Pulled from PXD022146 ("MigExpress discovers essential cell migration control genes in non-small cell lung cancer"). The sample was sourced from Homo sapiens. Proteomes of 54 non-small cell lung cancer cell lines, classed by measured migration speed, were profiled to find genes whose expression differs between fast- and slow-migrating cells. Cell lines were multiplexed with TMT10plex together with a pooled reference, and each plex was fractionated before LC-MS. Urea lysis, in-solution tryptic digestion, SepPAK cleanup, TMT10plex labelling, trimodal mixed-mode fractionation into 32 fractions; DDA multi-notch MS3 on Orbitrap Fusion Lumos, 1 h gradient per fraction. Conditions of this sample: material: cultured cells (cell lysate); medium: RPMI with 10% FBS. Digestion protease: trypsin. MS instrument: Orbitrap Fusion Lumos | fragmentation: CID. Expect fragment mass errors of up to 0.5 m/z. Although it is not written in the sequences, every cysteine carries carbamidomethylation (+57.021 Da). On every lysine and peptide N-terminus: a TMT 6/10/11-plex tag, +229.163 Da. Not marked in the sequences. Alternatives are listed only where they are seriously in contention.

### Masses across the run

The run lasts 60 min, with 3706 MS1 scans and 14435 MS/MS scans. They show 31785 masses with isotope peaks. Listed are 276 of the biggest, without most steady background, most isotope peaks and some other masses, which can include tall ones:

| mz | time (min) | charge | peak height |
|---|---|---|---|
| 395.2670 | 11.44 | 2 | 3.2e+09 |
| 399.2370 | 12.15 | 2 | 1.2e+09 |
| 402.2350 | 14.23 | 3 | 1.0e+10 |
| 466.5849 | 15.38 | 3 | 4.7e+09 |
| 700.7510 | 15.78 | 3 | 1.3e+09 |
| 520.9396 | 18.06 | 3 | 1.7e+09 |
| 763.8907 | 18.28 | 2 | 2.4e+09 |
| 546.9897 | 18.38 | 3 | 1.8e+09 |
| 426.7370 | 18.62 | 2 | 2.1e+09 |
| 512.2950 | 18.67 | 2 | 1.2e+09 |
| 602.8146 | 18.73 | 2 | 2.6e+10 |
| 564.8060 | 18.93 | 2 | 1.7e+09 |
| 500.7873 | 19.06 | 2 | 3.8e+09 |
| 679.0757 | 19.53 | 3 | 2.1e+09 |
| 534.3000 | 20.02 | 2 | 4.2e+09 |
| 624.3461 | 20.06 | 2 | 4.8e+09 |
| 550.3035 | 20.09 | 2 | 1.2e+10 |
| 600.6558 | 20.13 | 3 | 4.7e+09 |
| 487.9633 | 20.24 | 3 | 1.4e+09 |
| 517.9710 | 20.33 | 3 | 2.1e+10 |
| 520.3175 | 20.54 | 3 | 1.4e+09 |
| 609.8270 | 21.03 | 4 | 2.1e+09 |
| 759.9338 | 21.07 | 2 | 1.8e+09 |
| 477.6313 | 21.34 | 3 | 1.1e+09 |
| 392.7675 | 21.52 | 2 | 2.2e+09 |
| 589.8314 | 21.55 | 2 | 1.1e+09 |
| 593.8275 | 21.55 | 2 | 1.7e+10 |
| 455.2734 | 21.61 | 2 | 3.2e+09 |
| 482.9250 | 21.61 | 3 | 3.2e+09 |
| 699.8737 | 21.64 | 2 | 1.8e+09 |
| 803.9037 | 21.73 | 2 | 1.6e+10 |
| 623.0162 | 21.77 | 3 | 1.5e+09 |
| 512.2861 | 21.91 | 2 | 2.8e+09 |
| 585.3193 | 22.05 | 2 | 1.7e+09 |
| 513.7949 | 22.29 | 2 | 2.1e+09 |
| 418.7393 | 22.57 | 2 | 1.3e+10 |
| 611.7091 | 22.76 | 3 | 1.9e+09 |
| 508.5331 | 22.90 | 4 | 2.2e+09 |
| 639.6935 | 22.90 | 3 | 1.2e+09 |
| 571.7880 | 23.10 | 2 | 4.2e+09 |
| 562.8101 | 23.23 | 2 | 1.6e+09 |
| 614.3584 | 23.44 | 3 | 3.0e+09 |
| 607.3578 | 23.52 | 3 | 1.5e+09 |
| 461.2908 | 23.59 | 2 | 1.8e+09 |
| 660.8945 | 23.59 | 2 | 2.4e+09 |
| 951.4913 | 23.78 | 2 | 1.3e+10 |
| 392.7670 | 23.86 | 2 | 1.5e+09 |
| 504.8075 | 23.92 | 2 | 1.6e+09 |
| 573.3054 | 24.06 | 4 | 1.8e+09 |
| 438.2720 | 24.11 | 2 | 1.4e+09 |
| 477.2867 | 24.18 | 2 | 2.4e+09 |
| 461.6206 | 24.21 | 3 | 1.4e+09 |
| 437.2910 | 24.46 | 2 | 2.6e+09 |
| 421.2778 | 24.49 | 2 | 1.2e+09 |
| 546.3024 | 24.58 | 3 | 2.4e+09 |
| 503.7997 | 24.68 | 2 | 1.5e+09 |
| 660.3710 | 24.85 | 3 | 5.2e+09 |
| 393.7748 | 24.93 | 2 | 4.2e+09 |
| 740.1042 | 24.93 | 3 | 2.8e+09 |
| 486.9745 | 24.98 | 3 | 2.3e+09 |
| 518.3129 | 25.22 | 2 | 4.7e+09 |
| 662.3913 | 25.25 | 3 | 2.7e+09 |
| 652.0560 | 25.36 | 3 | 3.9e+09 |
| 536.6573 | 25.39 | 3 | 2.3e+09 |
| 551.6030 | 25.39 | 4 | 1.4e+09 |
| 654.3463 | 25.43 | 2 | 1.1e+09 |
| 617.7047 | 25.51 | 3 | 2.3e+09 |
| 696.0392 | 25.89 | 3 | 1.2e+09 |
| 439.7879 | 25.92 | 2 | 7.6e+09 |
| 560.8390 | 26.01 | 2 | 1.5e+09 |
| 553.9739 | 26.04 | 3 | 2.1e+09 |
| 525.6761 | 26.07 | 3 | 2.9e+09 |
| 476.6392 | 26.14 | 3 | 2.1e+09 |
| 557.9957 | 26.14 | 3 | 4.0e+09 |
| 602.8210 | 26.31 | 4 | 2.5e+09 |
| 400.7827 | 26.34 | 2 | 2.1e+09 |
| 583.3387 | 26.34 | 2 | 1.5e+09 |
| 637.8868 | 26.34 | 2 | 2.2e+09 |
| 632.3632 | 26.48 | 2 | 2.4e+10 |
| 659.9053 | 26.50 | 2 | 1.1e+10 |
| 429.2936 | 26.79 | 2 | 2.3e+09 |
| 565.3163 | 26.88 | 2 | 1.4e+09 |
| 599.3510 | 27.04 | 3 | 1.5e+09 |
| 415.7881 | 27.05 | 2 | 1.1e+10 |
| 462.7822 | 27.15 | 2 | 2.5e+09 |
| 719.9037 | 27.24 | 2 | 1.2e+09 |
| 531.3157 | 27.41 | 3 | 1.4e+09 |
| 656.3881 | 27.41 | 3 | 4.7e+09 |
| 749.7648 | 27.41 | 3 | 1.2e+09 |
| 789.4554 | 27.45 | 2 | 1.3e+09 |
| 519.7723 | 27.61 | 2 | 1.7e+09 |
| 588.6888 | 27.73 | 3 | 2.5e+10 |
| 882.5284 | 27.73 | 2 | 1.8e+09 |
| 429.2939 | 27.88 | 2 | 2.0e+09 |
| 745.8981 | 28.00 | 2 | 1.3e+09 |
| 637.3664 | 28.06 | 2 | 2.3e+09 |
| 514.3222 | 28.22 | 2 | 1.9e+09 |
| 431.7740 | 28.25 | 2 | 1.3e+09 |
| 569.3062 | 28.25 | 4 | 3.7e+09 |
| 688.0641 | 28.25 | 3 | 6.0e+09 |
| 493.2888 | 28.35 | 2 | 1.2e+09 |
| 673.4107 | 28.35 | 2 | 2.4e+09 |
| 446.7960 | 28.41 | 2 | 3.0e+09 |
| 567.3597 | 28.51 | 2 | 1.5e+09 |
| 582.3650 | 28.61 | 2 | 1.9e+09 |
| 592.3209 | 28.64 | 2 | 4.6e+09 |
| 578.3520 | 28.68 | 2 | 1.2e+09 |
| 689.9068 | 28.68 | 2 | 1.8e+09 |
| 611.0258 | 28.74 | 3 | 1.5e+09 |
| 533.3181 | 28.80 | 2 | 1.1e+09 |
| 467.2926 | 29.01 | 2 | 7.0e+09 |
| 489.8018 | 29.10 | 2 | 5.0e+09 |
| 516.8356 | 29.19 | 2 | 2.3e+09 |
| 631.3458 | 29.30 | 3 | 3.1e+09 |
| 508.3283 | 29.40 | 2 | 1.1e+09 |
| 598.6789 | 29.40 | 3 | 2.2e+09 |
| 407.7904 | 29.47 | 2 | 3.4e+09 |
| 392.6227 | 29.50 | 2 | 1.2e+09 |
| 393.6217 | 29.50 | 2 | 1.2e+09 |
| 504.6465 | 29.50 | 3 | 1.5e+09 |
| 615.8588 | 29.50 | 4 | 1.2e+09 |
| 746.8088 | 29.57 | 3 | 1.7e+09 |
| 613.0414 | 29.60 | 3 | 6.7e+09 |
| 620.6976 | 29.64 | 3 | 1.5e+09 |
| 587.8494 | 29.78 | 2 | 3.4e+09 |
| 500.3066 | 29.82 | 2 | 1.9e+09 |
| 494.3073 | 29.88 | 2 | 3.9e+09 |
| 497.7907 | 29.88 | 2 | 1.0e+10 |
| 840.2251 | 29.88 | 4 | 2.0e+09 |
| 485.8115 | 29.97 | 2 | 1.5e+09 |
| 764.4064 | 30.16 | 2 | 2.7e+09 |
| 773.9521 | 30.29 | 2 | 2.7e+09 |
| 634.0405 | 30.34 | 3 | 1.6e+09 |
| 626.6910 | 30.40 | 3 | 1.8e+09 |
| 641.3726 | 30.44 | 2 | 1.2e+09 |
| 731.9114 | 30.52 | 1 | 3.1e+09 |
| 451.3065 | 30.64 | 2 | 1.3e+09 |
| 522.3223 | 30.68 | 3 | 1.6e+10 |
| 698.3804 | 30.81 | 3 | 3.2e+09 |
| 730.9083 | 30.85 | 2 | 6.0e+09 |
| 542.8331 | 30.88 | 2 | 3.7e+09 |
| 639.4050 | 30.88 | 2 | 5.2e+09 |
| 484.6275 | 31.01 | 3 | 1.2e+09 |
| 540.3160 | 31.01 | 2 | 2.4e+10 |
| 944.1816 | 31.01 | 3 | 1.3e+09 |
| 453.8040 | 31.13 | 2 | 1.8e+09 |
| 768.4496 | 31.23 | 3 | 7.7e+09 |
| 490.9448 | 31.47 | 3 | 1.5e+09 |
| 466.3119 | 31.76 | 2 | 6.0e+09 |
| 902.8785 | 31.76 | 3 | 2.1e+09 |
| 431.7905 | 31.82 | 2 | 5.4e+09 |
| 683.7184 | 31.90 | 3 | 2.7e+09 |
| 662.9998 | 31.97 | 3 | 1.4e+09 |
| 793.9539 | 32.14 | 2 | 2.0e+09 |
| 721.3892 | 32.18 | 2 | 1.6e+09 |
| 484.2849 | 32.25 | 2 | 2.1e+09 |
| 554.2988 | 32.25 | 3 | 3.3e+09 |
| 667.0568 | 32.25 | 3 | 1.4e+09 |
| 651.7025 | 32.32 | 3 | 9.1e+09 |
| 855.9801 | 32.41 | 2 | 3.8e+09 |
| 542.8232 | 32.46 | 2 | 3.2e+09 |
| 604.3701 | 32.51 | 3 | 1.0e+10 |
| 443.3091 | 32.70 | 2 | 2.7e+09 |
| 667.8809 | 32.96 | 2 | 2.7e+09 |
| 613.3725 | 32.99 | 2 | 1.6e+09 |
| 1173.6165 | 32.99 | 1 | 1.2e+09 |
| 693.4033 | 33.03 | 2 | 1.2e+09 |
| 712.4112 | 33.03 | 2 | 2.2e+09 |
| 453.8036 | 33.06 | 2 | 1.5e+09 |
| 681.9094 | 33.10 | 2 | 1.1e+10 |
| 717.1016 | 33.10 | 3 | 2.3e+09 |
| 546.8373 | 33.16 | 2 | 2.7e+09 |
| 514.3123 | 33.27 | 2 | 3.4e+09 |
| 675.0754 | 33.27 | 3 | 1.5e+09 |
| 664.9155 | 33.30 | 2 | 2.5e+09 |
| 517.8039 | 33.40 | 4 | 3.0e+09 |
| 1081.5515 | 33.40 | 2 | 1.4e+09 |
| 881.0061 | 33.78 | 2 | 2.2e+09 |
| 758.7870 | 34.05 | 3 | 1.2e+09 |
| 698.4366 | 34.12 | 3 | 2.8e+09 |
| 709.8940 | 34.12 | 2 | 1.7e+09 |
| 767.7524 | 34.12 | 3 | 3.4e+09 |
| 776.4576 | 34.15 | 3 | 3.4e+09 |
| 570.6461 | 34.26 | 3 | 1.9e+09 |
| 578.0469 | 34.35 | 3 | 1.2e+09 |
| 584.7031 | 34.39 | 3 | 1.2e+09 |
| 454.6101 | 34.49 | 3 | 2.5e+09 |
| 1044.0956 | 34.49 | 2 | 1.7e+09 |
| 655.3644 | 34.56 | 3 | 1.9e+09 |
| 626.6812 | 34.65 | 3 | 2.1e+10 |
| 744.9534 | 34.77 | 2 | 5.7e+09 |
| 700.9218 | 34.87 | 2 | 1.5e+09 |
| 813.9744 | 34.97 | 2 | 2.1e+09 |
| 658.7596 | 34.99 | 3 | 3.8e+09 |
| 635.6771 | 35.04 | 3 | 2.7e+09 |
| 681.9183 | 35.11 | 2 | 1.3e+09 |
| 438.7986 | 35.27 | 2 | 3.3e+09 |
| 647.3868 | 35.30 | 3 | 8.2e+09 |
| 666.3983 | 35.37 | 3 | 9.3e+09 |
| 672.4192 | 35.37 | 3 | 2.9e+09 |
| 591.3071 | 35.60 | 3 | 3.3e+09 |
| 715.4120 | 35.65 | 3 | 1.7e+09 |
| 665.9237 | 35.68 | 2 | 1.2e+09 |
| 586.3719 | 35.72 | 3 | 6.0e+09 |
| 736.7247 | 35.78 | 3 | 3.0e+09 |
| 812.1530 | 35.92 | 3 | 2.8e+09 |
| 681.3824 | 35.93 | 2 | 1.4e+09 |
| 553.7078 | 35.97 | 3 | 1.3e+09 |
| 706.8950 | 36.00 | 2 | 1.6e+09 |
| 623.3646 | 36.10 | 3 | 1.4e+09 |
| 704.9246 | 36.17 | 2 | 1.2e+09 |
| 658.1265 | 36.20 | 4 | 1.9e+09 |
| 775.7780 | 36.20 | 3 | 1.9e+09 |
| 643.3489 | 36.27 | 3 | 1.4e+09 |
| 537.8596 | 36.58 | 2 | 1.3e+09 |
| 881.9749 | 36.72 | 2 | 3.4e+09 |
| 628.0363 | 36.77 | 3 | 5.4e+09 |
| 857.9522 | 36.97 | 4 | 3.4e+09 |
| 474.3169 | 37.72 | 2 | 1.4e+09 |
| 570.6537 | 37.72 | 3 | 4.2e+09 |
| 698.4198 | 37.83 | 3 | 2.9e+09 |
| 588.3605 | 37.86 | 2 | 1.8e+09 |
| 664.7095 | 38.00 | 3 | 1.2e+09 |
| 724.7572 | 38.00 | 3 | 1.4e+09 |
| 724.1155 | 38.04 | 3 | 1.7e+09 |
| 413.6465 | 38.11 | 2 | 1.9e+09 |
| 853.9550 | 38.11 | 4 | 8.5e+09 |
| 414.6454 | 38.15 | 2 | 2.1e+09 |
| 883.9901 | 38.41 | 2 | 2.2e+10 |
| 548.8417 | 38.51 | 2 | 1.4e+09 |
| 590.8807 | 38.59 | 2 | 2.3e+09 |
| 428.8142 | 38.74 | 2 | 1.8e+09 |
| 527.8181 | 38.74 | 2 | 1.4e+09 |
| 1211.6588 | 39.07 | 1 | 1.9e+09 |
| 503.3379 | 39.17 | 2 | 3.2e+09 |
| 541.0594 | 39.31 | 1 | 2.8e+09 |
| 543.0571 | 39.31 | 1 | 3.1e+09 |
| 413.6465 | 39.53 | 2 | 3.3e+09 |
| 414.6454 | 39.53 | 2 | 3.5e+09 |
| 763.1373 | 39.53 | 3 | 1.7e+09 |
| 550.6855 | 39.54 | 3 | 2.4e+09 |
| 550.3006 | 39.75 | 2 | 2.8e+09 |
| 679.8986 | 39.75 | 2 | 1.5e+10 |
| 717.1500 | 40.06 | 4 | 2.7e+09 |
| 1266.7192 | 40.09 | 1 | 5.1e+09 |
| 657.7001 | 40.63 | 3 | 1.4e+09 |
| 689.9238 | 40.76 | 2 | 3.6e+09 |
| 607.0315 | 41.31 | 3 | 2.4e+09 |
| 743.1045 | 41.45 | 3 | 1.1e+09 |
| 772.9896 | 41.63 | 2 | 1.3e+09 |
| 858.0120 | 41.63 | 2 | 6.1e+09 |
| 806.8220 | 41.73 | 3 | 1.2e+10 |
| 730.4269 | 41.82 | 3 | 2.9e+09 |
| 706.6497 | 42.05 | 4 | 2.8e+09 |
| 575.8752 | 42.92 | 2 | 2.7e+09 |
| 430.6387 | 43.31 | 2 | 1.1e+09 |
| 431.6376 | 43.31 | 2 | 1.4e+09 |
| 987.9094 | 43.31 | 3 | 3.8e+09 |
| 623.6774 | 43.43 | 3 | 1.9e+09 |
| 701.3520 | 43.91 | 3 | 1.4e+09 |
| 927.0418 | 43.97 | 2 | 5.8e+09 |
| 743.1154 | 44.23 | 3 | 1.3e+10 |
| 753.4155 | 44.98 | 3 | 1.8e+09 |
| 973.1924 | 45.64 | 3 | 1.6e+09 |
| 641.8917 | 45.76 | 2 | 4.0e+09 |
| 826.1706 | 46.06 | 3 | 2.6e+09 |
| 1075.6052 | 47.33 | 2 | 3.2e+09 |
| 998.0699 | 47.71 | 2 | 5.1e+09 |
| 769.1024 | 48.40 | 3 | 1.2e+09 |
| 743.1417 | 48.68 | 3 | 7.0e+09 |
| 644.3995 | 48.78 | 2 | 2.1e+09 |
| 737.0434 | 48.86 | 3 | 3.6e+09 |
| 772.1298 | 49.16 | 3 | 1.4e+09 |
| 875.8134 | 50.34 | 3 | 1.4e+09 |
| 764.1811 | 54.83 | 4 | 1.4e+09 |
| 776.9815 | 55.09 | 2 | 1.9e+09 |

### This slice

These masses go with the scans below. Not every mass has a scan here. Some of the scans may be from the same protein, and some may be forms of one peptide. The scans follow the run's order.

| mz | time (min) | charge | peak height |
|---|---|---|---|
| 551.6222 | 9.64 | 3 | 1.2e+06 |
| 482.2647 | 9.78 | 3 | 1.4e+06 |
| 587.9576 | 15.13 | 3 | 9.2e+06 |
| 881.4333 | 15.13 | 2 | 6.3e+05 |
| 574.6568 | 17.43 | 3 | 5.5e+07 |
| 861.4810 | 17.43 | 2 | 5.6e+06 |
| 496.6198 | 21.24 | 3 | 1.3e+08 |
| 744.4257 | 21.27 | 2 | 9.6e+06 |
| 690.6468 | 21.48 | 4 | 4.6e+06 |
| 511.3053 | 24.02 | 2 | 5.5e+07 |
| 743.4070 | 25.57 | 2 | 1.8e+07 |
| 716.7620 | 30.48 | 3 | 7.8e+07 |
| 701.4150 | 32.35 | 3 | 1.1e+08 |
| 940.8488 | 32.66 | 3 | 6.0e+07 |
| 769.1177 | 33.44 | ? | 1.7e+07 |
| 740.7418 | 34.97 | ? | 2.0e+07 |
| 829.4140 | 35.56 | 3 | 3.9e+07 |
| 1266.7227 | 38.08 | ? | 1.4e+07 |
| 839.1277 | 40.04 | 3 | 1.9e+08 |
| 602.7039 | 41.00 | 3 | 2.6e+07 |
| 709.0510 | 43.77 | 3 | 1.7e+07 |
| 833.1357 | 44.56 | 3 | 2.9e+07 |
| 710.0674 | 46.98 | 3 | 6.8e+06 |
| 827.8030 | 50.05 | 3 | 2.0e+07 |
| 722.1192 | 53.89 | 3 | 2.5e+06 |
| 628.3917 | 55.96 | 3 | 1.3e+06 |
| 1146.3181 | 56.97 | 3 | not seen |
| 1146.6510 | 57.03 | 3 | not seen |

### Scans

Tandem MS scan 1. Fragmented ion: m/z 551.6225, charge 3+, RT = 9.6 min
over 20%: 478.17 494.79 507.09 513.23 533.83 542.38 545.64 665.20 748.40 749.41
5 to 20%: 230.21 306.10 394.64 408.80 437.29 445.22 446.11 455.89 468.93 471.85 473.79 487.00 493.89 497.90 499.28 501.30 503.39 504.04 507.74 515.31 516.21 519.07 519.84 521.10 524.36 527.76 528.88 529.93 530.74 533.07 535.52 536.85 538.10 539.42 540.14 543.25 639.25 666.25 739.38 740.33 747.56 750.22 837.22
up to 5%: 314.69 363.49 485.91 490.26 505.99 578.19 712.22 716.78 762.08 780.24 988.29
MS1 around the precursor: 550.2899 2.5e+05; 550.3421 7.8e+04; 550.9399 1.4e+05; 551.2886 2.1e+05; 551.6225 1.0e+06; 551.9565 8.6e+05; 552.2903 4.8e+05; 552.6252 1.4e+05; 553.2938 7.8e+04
Interpretation: unidentified

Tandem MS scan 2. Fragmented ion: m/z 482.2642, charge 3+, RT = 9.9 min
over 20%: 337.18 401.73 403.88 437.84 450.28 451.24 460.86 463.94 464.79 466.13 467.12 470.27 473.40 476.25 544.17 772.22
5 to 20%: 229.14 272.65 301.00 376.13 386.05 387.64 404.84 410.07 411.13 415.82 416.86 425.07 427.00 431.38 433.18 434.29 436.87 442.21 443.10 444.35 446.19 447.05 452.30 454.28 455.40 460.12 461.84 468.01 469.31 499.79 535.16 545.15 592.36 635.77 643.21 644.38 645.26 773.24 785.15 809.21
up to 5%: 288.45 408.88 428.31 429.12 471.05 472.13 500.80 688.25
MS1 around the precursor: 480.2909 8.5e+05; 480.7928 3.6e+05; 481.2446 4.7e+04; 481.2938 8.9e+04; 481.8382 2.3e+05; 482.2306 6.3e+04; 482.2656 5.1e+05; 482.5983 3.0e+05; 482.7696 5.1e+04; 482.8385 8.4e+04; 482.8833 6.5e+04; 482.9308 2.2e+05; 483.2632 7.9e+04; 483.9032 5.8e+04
Interpretation: ARTDEVPAGGSR, high
Annotation: [(376.13, "y4"), (447.05, "y5"), (544.17, "y6"), (272.65, "y6++"), (643.21, "y7"), (772.22, "y8"), (337.18, "b4++"), (401.73, "b5++"), (499.79, "b7++"), (535.16, "b8++"), (592.36, "b10++"), (635.77, "b11++"), (476.25, "prec-H2O+++"), (545.15, "y6 isotope"), (773.24, "y8 isotope")]

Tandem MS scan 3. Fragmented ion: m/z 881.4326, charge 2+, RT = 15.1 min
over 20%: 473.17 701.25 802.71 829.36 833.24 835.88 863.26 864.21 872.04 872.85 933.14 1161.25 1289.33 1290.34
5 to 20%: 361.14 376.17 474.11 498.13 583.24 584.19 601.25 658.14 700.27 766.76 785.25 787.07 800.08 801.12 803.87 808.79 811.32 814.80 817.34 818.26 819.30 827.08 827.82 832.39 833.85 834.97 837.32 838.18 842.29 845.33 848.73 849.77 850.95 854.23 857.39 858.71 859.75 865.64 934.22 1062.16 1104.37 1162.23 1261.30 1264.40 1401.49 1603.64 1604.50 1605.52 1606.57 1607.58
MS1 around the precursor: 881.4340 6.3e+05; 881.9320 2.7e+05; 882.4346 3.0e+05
Interpretation: MHCCDEVQPK, high
Annotation: [(376.17, "y1"), (473.17, "y2"), (601.25, "y3"), (700.27, "y4"), (829.36, "y5"), (1104.37, "y7"), (1264.40, "y8"), (1401.49, "y9"), (701.25, "y9++"), (361.14, "b1"), (498.13, "b2"), (658.14, "b3"), (933.14, "b5"), (1062.16, "b6"), (1161.25, "b7"), (1289.33, "b8"), (583.24, "y3-H2O"), (584.19, "y3-NH3"), (811.32, "y5-H2O"), (800.08, "b4-H2O"), (801.12, "b4-NH3"), (1261.30, "a8"), (474.11, "y2 isotope"), (934.22, "b5 isotope"), (1162.23, "b7 isotope"), (1290.34, "b8 isotope")]

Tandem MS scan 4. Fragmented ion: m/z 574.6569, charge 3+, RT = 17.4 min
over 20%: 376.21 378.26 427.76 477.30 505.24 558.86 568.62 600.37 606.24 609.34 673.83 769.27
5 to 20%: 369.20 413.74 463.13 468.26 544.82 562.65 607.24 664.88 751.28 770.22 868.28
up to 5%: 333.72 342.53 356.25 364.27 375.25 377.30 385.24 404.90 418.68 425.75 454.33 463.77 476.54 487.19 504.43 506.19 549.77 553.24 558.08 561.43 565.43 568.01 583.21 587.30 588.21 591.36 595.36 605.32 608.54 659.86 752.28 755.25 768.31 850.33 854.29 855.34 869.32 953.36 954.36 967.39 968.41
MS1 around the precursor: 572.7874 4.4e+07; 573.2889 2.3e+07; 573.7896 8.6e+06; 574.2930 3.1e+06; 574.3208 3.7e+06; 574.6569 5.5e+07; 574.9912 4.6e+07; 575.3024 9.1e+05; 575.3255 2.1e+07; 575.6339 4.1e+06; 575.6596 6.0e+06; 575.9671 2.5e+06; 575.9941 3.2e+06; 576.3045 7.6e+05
Interpretation: ESHTAVVYTEK, high
Annotation: [(376.21, "y1"), (505.24, "y2"), (606.24, "y3"), (769.27, "y4"), (385.24, "y4++"), (868.28, "y5"), (967.39, "y6"), (342.53, "b4++"), (755.25, "b5"), (378.26, "b5++"), (854.29, "b6"), (427.76, "b6++"), (953.36, "b7"), (477.30, "b7++"), (558.86, "b8++"), (609.34, "b9++"), (673.83, "b10++"), (751.28, "y4-H2O"), (600.37, "b9-H2O++"), (664.88, "b10-H2O++"), (568.62, "prec-H2O+++"), (377.30, "y1 isotope"), (506.19, "y2 isotope"), (607.24, "y3 isotope"), (752.28, "y4-H2O isotope"), (770.22, "y4 isotope"), (855.34, "b6 isotope"), (869.32, "y5 isotope"), (954.36, "b7 isotope"), (968.41, "y6 isotope")]

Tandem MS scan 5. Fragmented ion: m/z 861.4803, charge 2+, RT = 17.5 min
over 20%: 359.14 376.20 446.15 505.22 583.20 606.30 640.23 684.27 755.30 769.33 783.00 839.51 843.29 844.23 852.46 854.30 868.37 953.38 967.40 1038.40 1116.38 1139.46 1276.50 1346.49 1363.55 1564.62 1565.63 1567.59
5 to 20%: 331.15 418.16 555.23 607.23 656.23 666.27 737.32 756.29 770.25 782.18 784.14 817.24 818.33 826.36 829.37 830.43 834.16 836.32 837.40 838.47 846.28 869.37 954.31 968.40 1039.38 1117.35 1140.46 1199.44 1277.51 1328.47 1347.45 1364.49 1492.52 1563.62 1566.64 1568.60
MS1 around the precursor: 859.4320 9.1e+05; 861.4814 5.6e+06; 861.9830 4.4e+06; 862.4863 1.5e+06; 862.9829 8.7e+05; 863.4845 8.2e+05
The same neutral mass as scan 4, in a different charge state and at about the same time. Shared peaks include that scan's b6, b7, y1, y2, y3, y4, y5 and y6.
Interpretation: ESHTAVVYTEK, high
Annotation: [(376.20, "y1"), (505.22, "y2"), (606.30, "y3"), (769.33, "y4"), (868.37, "y5"), (967.40, "y6"), (1038.40, "y7"), (1139.46, "y8"), (1276.50, "y9"), (1363.55, "y10"), (446.15, "b2"), (583.20, "b3"), (684.27, "b4"), (755.30, "b5"), (854.30, "b6"), (953.38, "b7"), (1116.38, "b8"), (1346.49, "b10"), (666.27, "b4-H2O"), (737.32, "b5-H2O"), (836.32, "b6-H2O"), (1199.44, "b9-H2O"), (1328.47, "b10-H2O"), (331.15, "a1"), (418.16, "a2"), (555.23, "a3"), (656.23, "a4"), (826.36, "a6"), (359.14, "b1 or y1-NH3"), (852.46, "prec-H2O++"), (607.23, "y3 isotope"), (756.29, "b5 isotope"), (770.25, "y4 isotope"), (869.37, "y5 isotope"), (954.31, "b7 isotope"), (968.40, "y6 isotope"), (1039.38, "y7 isotope"), (1117.35, "b8 isotope"), (1140.46, "y8 isotope"), (1277.51, "y9 isotope"), (1347.45, "b10 isotope"), (1364.49, "y10 isotope")]

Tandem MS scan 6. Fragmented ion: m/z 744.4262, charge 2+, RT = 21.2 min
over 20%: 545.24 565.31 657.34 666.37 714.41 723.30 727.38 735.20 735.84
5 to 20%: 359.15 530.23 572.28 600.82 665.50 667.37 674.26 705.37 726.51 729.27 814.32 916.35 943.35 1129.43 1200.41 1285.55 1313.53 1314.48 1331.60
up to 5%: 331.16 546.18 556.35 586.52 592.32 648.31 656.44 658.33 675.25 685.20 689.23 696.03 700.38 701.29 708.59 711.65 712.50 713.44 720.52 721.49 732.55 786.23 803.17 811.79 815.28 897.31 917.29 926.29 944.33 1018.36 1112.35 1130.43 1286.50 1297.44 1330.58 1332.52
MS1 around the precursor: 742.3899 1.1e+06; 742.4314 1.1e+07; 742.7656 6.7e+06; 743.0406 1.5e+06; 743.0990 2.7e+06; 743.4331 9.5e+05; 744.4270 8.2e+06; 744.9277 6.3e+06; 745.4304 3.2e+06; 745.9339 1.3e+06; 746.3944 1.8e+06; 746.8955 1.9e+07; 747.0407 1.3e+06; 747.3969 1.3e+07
Interpretation: EGRLEESVALR, high
Annotation: [(545.24, "y5"), (674.26, "y6"), (916.35, "y8"), (572.28, "b3"), (685.20, "b4"), (814.32, "b5"), (943.35, "b6"), (1200.41, "b9"), (600.82, "b9++"), (1313.53, "b10"), (786.23, "y7-NH3"), (926.29, "b6-NH3"), (331.16, "a1"), (1285.55, "a10"), (565.31, "y10++ or b8++"), (657.34, "a4 or b10++"), (1129.43, "b8 or y10"), (735.20, "prec-H2O++"), (546.18, "y5 isotope"), (675.25, "y6 isotope"), (815.28, "b5 isotope"), (917.29, "y8 isotope"), (944.33, "b6 isotope"), (1314.48, "b10 isotope")]

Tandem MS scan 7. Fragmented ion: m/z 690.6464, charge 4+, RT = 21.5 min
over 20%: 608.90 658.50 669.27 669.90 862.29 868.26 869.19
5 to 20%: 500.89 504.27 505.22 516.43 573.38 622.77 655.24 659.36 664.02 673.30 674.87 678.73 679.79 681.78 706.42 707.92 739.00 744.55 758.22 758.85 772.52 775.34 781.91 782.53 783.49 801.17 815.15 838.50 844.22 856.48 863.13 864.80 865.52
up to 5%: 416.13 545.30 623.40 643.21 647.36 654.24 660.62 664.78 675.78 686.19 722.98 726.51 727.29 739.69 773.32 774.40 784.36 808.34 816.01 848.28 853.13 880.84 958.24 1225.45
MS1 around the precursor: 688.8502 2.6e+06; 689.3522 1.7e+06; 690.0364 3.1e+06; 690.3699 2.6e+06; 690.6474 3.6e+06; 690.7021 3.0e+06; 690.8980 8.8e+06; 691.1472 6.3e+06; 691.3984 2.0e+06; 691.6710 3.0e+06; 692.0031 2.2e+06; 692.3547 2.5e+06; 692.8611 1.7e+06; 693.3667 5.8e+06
Interpretation: SVEKENVAVESEKNLGPSR, high
Annotation: [(643.21, "y6"), (500.89, "y7++"), (608.90, "y9++"), (673.30, "y10++"), (722.98, "y11++"), (545.30, "b3"), (573.38, "b6++"), (658.50, "b8++"), (707.92, "b9++"), (772.52, "b10++"), (744.55, "b14+++"), (801.17, "b16+++")]

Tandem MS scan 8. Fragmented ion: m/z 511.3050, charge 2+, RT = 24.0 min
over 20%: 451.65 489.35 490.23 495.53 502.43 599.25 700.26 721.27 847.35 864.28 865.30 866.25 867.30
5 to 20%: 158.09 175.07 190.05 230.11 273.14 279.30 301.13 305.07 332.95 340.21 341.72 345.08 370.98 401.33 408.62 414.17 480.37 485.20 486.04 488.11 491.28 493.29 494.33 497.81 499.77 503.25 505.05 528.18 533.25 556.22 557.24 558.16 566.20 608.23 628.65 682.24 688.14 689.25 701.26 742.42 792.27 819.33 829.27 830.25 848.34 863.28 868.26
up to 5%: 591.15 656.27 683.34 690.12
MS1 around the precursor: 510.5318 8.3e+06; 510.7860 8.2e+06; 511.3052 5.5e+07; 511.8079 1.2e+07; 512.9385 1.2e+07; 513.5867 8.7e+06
Interpretation: ALNATFR, high
Annotation: [(175.07, "y1"), (608.23, "y5"), (721.27, "y6"), (301.13, "b1"), (414.17, "b2"), (528.18, "b3"), (599.25, "b4"), (700.26, "b5"), (847.35, "b6"), (591.15, "y5-NH3"), (682.24, "b5-H2O"), (829.27, "b6-H2O"), (273.14, "a1"), (305.07, "y2-NH3 or y5++"), (502.43, "prec-H2O++"), (701.26, "b5 isotope"), (848.34, "b6 isotope")]

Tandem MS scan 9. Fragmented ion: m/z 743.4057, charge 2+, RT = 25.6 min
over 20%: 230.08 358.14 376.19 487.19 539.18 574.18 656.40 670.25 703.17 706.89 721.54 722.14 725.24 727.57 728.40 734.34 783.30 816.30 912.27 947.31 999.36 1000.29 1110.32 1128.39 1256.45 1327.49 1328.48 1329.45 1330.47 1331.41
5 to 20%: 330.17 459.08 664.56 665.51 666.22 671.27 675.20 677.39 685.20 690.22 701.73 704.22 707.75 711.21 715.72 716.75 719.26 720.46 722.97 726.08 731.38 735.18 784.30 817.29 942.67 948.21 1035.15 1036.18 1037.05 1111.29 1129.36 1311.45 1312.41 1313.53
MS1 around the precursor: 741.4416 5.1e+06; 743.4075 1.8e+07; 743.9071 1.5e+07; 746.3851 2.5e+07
Interpretation: QESELMYK, high
Annotation: [(376.19, "y1"), (539.18, "y2"), (670.25, "y3"), (783.30, "y4"), (912.27, "y5"), (999.36, "y6"), (1128.39, "y7"), (487.19, "b2"), (574.18, "b3"), (703.17, "b4"), (816.30, "b5"), (947.31, "b6"), (1110.32, "b7"), (685.20, "b4-H2O"), (330.17, "a1"), (459.08, "a2"), (675.20, "a4"), (358.14, "b1 or y1-H2O"), (734.34, "prec-H2O++"), (671.27, "y3 isotope"), (704.22, "b4 isotope"), (784.30, "y4 isotope"), (817.29, "b5 isotope"), (948.21, "b6 isotope"), (1000.29, "y6 isotope"), (1111.29, "b7 isotope"), (1129.36, "y7 isotope")]

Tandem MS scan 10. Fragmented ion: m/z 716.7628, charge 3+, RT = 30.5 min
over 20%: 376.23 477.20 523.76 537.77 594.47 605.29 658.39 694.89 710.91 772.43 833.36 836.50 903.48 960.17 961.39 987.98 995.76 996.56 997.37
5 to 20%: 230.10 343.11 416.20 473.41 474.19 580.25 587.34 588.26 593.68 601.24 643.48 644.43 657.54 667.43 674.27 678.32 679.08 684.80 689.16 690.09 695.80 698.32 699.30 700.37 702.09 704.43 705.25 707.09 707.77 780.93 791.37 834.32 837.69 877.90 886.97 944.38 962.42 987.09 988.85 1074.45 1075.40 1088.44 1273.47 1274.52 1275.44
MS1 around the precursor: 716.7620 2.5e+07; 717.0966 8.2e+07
Interpretation: IMKNEIQDLQTK, high
Annotation: [(376.23, "y1"), (477.20, "y2"), (605.29, "y3"), (833.36, "y5"), (903.48, "y11++"), (343.11, "b1"), (474.19, "b2"), (416.20, "b3++"), (473.41, "b4++"), (594.47, "b6++"), (658.39, "b7++"), (772.43, "b9++"), (836.50, "b10++"), (886.97, "b11++"), (587.34, "y3-H2O"), (588.26, "y3-NH3"), (700.37, "y4-H2O"), (944.38, "y6-NH3"), (877.90, "b11-H2O++"), (537.77, "y7++ or b5++"), (1074.45, "y7 or b5"), (710.91, "prec-H2O+++"), (834.32, "y5 isotope")]

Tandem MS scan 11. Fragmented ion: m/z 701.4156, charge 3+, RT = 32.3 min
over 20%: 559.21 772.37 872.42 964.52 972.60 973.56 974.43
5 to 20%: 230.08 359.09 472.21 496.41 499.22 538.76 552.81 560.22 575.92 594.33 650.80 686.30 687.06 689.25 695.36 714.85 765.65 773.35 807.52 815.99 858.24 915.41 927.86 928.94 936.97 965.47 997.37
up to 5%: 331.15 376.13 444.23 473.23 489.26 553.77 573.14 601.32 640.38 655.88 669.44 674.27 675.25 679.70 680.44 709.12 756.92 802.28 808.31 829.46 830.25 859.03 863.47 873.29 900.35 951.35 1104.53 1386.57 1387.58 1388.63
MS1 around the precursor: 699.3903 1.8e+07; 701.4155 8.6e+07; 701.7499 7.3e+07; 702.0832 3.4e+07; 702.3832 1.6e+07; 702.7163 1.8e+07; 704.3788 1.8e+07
Interpretation: ELTIGSKLQDAEIAR, high
Annotation: [(559.21, "y5"), (674.27, "y6"), (802.28, "y7"), (915.41, "y8"), (680.44, "y10++"), (815.99, "y13++"), (472.21, "b2"), (573.14, "b3"), (686.30, "b4"), (594.33, "b7++"), (650.80, "b8++"), (714.85, "b9++"), (772.37, "b10++"), (928.94, "b13++"), (964.52, "b14++"), (575.92, "y14-H2O+++"), (331.15, "a1"), (444.23, "a2"), (359.09, "y3 or b1"), (872.42, "y14++ or b12++"), (695.36, "prec-H2O+++"), (473.23, "b2 isotope"), (560.22, "y5 isotope")]

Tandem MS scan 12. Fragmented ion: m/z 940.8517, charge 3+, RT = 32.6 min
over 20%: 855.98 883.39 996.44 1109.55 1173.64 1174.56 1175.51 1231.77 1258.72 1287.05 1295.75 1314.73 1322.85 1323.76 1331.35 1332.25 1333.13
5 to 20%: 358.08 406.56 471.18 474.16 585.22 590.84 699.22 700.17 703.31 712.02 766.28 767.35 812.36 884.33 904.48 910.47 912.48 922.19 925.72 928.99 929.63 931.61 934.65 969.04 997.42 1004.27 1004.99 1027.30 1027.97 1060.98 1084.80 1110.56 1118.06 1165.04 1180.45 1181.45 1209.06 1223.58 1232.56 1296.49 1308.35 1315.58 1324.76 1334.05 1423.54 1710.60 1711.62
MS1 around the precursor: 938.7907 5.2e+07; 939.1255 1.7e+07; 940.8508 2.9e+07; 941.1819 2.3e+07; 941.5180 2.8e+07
Interpretation: QLNNLALLCQNQGKYEAVER selected as M+1, high
Annotation: [(474.16, "y4"), (766.28, "y6"), (1180.45, "y8"), (590.84, "y8++"), (712.02, "y10++"), (1710.60, "y12"), (855.98, "y12++"), (912.48, "y13++"), (969.04, "y14++"), (1004.99, "y15++"), (1060.98, "y16++"), (1118.06, "y17++"), (1175.51, "y18++"), (1231.77, "y19++"), (358.08, "b1"), (471.18, "b2"), (585.22, "b3"), (812.36, "b5"), (406.56, "b5++"), (883.39, "b6"), (996.44, "b7"), (1109.55, "b8"), (1027.97, "b14++"), (1173.64, "b16++"), (1209.06, "b17++"), (1258.72, "b18++"), (1322.85, "b19++"), (699.22, "b4 or b10++"), (934.65, "prec-H2O+++"), (884.33, "b6 isotope"), (997.42, "b7 isotope"), (1110.56, "b8 isotope"), (1181.45, "y8 isotope"), (1711.62, "y12 isotope")]

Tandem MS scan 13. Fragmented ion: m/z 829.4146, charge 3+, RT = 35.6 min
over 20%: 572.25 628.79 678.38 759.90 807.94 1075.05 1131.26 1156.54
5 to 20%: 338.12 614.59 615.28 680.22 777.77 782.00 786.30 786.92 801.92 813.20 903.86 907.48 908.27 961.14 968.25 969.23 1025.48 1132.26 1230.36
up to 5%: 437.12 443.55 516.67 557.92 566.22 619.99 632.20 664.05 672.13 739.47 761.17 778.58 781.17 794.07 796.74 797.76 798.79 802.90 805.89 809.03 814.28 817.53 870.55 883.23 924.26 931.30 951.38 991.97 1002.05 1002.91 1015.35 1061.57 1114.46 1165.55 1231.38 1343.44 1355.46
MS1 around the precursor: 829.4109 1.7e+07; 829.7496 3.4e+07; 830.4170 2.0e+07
Interpretation: LHFQMEQIVYCQDQVYR, high
Annotation: [(338.12, "y2"), (437.12, "y3"), (680.22, "y5"), (807.94, "y6"), (968.25, "y7"), (1131.26, "y8"), (566.22, "y8++"), (1230.36, "y9"), (1343.44, "y10"), (672.13, "y10++"), (1015.35, "b6"), (572.25, "b7++"), (628.79, "b8++"), (1355.46, "b9"), (678.38, "b9++"), (759.90, "b10++"), (903.86, "b12++"), (1025.48, "b14++"), (1075.05, "b15++"), (1156.54, "b16++"), (809.03, "y6 isotope"), (969.23, "y7 isotope"), (1132.26, "y8 isotope"), (1231.38, "y9 isotope")]

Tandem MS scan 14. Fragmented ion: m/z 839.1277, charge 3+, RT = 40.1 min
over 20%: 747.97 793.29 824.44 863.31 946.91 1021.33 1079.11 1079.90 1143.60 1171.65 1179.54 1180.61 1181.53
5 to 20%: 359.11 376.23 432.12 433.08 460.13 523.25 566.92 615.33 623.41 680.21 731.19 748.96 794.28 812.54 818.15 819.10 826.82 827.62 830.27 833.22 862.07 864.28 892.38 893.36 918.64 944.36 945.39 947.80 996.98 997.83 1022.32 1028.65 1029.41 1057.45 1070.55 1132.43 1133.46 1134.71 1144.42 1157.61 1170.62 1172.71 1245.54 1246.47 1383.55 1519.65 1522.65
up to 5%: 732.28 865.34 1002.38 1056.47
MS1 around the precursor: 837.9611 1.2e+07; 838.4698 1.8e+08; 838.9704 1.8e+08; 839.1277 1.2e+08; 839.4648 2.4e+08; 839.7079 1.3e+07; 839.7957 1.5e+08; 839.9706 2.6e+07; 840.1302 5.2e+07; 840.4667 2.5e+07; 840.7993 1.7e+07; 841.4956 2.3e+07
Interpretation: ETYGLVETFNLRPNEFK, high
Annotation: [(376.23, "y1"), (523.25, "y2"), (863.31, "y5"), (1132.43, "y7"), (566.92, "y7++"), (1246.47, "y8"), (747.97, "y10++"), (812.54, "y11++"), (862.07, "y12++"), (918.64, "y13++"), (946.91, "y14++"), (1028.65, "y15++"), (1079.11, "y16++"), (359.11, "b1"), (460.13, "b2"), (680.21, "b4"), (793.29, "b5"), (892.38, "b6"), (1021.33, "b7"), (1383.55, "b10"), (826.82, "b12++"), (996.98, "b15++"), (1070.55, "b16++"), (1002.38, "y6-NH3"), (432.12, "a2 or y5++"), (833.22, "prec-H2O+++"), (794.28, "b5 isotope"), (864.28, "y5 isotope"), (893.36, "b6 isotope"), (1022.32, "b7 isotope"), (1133.46, "y7 isotope")]

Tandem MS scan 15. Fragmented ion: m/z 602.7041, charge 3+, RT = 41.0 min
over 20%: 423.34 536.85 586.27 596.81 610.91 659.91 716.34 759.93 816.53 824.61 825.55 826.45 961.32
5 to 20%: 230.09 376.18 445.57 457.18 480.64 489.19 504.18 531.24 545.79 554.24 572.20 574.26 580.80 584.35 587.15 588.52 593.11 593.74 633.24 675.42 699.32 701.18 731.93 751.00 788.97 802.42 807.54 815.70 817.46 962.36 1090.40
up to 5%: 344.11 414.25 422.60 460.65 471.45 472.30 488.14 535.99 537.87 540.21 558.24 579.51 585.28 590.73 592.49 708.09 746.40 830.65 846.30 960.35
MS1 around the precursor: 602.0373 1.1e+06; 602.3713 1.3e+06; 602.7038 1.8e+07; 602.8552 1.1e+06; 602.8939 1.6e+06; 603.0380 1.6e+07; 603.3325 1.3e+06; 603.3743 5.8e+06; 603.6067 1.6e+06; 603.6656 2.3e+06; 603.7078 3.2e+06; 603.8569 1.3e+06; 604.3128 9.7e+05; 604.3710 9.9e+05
Interpretation: NIELFDKLSLR, high
Annotation: [(423.34, "y5++"), (554.24, "y7++"), (610.91, "y8++"), (675.42, "y9++"), (731.93, "y10++"), (344.11, "b1"), (457.18, "b2"), (586.27, "b3"), (699.32, "b4"), (846.30, "b5"), (961.32, "b6"), (659.91, "b7++"), (716.34, "b8++"), (759.93, "b9++"), (816.53, "b10++"), (751.00, "b9-H2O++"), (807.54, "b10-H2O++"), (596.81, "prec-H2O+++"), (587.15, "b3 isotope"), (962.36, "b6 isotope")]

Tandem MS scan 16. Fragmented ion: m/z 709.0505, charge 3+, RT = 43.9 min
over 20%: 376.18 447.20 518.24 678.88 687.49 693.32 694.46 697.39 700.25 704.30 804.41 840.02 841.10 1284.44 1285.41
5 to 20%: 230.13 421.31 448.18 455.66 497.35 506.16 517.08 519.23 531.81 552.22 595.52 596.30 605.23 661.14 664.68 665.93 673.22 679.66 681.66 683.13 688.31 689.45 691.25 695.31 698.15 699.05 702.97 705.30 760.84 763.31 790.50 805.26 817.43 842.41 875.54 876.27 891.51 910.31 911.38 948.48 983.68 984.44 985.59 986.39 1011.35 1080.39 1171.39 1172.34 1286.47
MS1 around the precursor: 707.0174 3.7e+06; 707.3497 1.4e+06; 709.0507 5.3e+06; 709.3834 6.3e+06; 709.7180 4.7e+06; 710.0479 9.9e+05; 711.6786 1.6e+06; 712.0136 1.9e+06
Interpretation: DFITGFTCLHWAAK, high
Annotation: [(376.18, "y1"), (447.20, "y2"), (518.24, "y3"), (704.30, "y4"), (421.31, "y5++"), (681.66, "y9++"), (760.84, "y11++"), (817.43, "y12++"), (605.23, "b3"), (763.31, "b5"), (910.31, "b6"), (455.66, "b6++"), (1011.35, "b7"), (506.16, "b7++"), (1171.39, "b8"), (1284.44, "b9"), (804.41, "b11++"), (840.02, "b12++"), (875.54, "b13++"), (497.35, "b7-H2O++"), (448.18, "y2 isotope"), (519.23, "y3 isotope"), (705.30, "y4 isotope"), (911.38, "b6 isotope"), (1172.34, "b8 isotope"), (1285.41, "b9 isotope")]

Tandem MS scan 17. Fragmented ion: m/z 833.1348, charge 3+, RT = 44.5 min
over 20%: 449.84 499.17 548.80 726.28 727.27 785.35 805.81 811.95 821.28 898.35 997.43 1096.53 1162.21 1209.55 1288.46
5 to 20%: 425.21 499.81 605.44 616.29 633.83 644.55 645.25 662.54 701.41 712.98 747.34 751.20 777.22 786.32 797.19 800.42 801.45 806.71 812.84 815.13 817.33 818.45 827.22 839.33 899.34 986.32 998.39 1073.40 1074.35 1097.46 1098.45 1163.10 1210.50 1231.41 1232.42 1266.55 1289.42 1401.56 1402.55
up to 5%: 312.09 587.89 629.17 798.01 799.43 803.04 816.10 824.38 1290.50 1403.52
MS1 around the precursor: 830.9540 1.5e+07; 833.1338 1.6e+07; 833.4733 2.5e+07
Interpretation: QLAENLVVIGGTSM(ox)LPGFLHR, high
Annotation: [(312.09, "y2"), (425.21, "y3"), (629.17, "y5"), (726.28, "y6"), (839.33, "y7"), (986.32, "y8"), (1073.40, "y9"), (587.89, "y10++"), (1231.41, "y11"), (616.29, "y11++"), (1288.46, "y12"), (644.55, "y12++"), (1401.56, "y13"), (701.41, "y13++"), (751.20, "y14++"), (800.42, "y15++"), (785.35, "b5"), (898.35, "b6"), (449.84, "b6++"), (997.43, "b7"), (499.17, "b7++"), (1096.53, "b8"), (548.80, "b8++"), (1209.55, "b9"), (605.44, "b9++"), (1266.55, "b10"), (633.83, "b10++"), (662.54, "b11++"), (712.98, "b12++"), (1162.21, "b20++"), (821.28, "y7-H2O"), (747.34, "b13-H2O++"), (827.22, "prec-H2O+++"), (727.27, "y6 isotope"), (786.32, "b5 isotope"), (899.34, "b6 isotope"), (998.39, "b7 isotope"), (1074.35, "y9 isotope"), (1097.46, "b8 isotope"), (1210.50, "b9 isotope"), (1232.42, "y11 isotope"), (1289.42, "y12 isotope"), (1402.55, "y13 isotope")]

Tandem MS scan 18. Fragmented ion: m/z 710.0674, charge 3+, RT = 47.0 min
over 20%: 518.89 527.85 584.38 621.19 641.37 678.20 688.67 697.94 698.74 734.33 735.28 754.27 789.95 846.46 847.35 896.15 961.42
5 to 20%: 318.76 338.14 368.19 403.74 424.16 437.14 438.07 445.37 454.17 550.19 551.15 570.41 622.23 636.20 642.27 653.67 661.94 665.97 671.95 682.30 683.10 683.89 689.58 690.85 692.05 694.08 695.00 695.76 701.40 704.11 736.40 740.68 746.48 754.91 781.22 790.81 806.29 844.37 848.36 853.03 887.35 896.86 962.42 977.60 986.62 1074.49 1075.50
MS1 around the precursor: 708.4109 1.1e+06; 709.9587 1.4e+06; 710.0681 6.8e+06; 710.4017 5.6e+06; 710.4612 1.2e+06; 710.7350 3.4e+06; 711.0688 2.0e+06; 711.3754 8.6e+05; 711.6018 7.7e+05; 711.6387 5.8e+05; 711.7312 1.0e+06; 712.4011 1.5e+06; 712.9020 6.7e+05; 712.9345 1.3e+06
Interpretation: GHPDVATM(ox)LNILALVYR, high
Annotation: [(338.14, "y2"), (437.14, "y3"), (550.19, "y4"), (621.19, "y5"), (734.33, "y6"), (961.42, "y8"), (1074.49, "y9"), (661.94, "y11++"), (853.03, "y15++"), (424.16, "b2"), (636.20, "b4"), (318.76, "b4++"), (806.29, "b6"), (403.74, "b6++"), (454.17, "b7++"), (527.85, "b8++"), (584.38, "b9++"), (641.37, "b10++"), (697.94, "b11++"), (754.27, "b12++"), (789.95, "b13++"), (846.46, "b14++"), (896.15, "b15++"), (977.60, "b16++"), (518.89, "b8-H2O++"), (704.11, "prec-H2O+++"), (438.07, "y3 isotope"), (551.15, "y4 isotope"), (622.23, "y5 isotope"), (962.42, "y8 isotope"), (1075.50, "y9 isotope")]

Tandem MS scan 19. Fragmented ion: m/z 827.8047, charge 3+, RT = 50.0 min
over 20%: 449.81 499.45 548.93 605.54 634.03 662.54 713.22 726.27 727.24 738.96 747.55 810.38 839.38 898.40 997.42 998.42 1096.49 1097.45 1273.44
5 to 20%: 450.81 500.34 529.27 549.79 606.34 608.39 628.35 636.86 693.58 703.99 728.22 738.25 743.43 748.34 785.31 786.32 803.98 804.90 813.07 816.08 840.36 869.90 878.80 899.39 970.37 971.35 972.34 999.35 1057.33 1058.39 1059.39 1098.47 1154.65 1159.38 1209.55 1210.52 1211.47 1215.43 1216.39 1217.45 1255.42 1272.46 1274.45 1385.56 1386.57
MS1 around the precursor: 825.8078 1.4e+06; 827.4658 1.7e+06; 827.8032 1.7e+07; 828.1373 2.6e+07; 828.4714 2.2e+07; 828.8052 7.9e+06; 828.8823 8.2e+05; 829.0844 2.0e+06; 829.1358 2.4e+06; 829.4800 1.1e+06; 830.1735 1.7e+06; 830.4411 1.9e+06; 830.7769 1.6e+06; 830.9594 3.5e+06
Relative to scan 17, the neutral mass is about 15.99 Da lighter. Shared peaks include that scan's b8, b8++, b9, b9++, b10++, b11++, y6 and y7. Shifted by that mass, divided by the ion's charge: that scan's y8 to 970.37, y9 to 1057.33, y11 to 1215.43, y11++ to 608.39, y12 to 1272.46.
Interpretation: QLAENLVVIGGTSMLPGFLHR, high
Annotation: [(726.27, "y6"), (839.38, "y7"), (970.37, "y8"), (1057.33, "y9"), (529.27, "y9++"), (1215.43, "y11"), (608.39, "y11++"), (1272.46, "y12"), (636.86, "y12++"), (1385.56, "y13"), (693.58, "y13++"), (785.31, "b5"), (898.40, "b6"), (449.81, "b6++"), (499.45, "b7++"), (1096.49, "b8"), (548.93, "b8++"), (1209.55, "b9"), (605.54, "b9++"), (634.03, "b10++"), (662.54, "b11++"), (1255.42, "y12-NH3"), (703.99, "b12-H2O++"), (747.55, "b13-H2O++"), (813.07, "b14-H2O++"), (786.32, "b5 isotope"), (899.39, "b6 isotope")]

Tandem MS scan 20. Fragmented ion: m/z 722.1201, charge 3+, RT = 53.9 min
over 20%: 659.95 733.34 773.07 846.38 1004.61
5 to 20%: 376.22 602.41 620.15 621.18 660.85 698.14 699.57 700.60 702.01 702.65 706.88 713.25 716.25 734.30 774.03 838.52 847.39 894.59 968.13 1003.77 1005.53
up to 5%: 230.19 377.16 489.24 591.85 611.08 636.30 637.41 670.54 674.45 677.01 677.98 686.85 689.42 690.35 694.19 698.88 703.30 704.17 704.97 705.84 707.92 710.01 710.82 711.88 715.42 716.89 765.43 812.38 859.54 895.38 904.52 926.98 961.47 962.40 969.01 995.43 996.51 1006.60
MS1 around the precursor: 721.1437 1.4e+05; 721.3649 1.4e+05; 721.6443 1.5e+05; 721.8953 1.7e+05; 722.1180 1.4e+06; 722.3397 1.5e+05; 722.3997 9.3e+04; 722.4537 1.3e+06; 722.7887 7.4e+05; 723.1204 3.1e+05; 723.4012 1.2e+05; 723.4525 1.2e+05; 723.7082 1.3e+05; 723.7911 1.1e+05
Interpretation: FAGDILKDLPFLK, high
Annotation: [(376.22, "y1"), (489.24, "y2"), (636.30, "y3"), (961.47, "y6"), (773.07, "y9++"), (894.59, "y12++"), (620.15, "b4"), (602.41, "b7++"), (838.52, "b11++"), (659.95, "y7++ or b8++"), (733.34, "y4 or b5"), (846.38, "b6 or y5"), (621.18, "b4 isotope"), (962.40, "y6 isotope")]

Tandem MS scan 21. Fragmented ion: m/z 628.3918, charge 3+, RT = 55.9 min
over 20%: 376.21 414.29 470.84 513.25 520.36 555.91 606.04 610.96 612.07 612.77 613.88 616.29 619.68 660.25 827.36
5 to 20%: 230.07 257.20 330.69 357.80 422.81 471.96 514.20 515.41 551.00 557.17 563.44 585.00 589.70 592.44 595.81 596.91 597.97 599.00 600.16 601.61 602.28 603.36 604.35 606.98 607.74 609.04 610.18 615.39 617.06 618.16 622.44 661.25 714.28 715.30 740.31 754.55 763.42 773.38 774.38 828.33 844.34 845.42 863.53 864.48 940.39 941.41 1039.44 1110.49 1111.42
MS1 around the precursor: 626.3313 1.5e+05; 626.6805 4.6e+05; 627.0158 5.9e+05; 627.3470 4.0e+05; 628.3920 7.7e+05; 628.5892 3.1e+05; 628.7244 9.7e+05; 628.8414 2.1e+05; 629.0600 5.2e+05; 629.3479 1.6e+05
Interpretation: DQAIGLLVAIFHK, high
Annotation: [(376.21, "y1"), (513.25, "y2"), (257.20, "y2++"), (660.25, "y3"), (330.69, "y3++"), (773.38, "y4"), (844.34, "y5"), (422.81, "y5++"), (714.28, "b5"), (827.36, "b6"), (414.29, "b6++"), (940.39, "b7"), (470.84, "b7++"), (1039.44, "b8"), (520.36, "b8++"), (1110.49, "b9"), (555.91, "b9++"), (612.77, "b10++"), (754.55, "b12++"), (622.44, "prec-H2O+++"), (514.20, "y2 isotope"), (661.25, "y3 isotope"), (774.38, "y4 isotope"), (828.33, "b6 isotope"), (845.42, "y5 isotope"), (941.41, "b7 isotope"), (1111.42, "b9 isotope")]

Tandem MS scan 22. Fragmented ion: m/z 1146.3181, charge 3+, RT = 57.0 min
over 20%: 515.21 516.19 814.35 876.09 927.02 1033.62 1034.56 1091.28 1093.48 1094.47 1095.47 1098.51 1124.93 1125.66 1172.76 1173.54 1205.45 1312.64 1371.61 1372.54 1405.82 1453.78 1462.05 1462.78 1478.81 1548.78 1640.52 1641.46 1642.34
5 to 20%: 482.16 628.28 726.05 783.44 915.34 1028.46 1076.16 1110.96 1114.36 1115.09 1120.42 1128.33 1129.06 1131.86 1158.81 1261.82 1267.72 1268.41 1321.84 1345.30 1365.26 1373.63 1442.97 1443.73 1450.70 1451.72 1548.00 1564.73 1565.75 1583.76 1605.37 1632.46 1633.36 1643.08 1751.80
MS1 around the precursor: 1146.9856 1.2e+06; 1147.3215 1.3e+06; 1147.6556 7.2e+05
Interpretation: LGDLWTLDIDTLTWNKPSLSGVAPLPR, high
Annotation: [(482.16, "y4"), (1093.48, "y11"), (1450.70, "y12"), (726.05, "y12++"), (1564.73, "y13"), (783.44, "y13++"), (876.09, "y14++"), (927.02, "y15++"), (1033.62, "y17++"), (1091.28, "y18++"), (1205.45, "y20++"), (1261.82, "y21++"), (1462.05, "y24++"), (1548.00, "y26++"), (515.21, "b3"), (628.28, "b4"), (814.35, "b5"), (915.34, "b6"), (1028.46, "b7"), (1371.61, "b10"), (1172.76, "b16++"), (1442.97, "b22++"), (1478.81, "b23++"), (1583.76, "b25++"), (516.19, "b3 isotope"), (1094.47, "y11 isotope"), (1451.72, "y12 isotope"), (1565.75, "y13 isotope")]

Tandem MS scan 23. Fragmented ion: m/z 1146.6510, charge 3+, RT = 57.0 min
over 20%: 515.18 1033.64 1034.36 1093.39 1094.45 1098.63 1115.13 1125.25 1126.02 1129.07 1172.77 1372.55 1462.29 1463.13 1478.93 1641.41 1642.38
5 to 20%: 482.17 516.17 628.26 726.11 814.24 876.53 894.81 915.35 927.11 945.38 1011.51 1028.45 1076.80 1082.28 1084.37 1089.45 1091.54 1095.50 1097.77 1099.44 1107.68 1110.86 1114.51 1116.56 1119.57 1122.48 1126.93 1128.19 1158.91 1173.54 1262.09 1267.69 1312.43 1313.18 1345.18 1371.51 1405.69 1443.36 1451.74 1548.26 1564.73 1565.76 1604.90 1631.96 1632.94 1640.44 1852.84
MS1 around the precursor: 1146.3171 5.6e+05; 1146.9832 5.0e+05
Against scan 22, the neutral mass is about 1.00 Da heavier. The peaks in common include that scan's y11, y14++, y15++, y17++, y18++, y21++, y24++ and y26++.
Interpretation: LGDLWTLDIDTLTWN(deam)KPSLSGVAPLPR, low
Annotation: [(482.17, "y4"), (1093.39, "y11"), (876.53, "y14++"), (1852.84, "y15"), (927.11, "y15++"), (1033.64, "y17++"), (1091.54, "y18++"), (1262.09, "y21++"), (1405.69, "y23++"), (1462.29, "y24++"), (1548.26, "y26++"), (515.18, "b3"), (628.26, "b4"), (814.24, "b5"), (915.35, "b6"), (1028.45, "b7"), (1371.51, "b10"), (1172.77, "b16++"), (1443.36, "b22++"), (1478.93, "b23++"), (1312.43, "y22++ or b19-H2O++"), (516.17, "b3 isotope"), (1094.45, "y11 isotope")]

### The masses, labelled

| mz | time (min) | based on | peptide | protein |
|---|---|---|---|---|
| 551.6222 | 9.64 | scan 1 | no label | - |
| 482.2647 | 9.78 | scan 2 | ARTDEVPAGGSR | DDX41 |
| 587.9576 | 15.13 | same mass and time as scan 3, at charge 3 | MHCCDEVQPK | MCM6 |
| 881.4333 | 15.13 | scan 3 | MHCCDEVQPK | MCM6 |
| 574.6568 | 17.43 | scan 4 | ESHTAVVYTEK | HCFC1 |
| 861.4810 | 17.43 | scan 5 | ESHTAVVYTEK | HCFC1 |
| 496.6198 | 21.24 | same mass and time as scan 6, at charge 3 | EGRLEESVALR | PPP3CA |
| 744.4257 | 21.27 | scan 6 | EGRLEESVALR | PPP3CA |
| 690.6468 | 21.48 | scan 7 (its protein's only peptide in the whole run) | SVEKENVAVESEKNLGPSR | CCDC9 (rests on one peptide) |
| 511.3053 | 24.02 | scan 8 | ALNATFR | SNX4 |
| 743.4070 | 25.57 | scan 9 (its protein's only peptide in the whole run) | QESELMYK | MICALL2 (rests on one peptide) |
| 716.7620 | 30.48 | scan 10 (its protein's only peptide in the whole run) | IMKNEIQDLQTK | GBP1 (rests on one peptide) |
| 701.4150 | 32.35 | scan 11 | ELTIGSKLQDAEIAR | S100A6 |
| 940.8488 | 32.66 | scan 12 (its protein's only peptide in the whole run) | QLNNLALLCQNQGKYEAVER selected as M+1 | KLC4 (rests on one peptide) |
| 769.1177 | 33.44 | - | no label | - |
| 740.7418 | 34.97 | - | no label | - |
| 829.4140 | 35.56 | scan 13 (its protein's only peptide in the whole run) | LHFQMEQIVYCQDQVYR | MX1 (rests on one peptide) |
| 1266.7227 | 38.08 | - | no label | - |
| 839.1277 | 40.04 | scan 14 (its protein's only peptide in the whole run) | ETYGLVETFNLRPNEFK | ATPAF1 (rests on one peptide) |
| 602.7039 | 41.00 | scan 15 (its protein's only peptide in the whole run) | NIELFDKLSLR | TNFAIP1 (or a close relative) (rests on one peptide) |
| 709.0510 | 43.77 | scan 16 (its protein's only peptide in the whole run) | DFITGFTCLHWAAK | SOWAHC (rests on one peptide) |
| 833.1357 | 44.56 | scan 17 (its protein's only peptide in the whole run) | QLAENLVVIGGTSM(ox)LPGFLHR | ACTR10 (rests on one peptide) |
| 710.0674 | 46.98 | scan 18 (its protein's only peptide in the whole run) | GHPDVATM(ox)LNILALVYR | KLC4 (rests on one peptide) |
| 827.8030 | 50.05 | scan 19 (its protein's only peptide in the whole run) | QLAENLVVIGGTSMLPGFLHR | ACTR10 (rests on one peptide) |
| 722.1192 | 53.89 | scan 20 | FAGDILKDLPFLK | DDX60 |
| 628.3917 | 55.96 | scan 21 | DQAIGLLVAIFHK | S100A6 |
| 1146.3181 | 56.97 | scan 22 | LGDLWTLDIDTLTWNKPSLSGVAPLPR | HCFC1 |
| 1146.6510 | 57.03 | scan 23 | LGDLWTLDIDTLTWN(deam)KPSLSGVAPLPR (uncertain) | HCFC1, if the peptide is right |

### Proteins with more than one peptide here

- Scans 4, 5 and 22: 2 peptides of Host cell factor 1 (HCFC1, P51610). These scans cover residues 201-211 and 229-255 of its 2035 residues. Scan 23 may belong here too.
- Scans 11 and 21: 2 peptides of Protein S100-A6 (S100A6, P06703). These scans cover residues 6-18 and 41-55 of its 90 residues.
- Scans 12 and 18: 2 peptides of Kinesin light chain 4 (KLC4, Q9NSK0). These scans cover residues 248-264 and 339-358 of its 619 residues.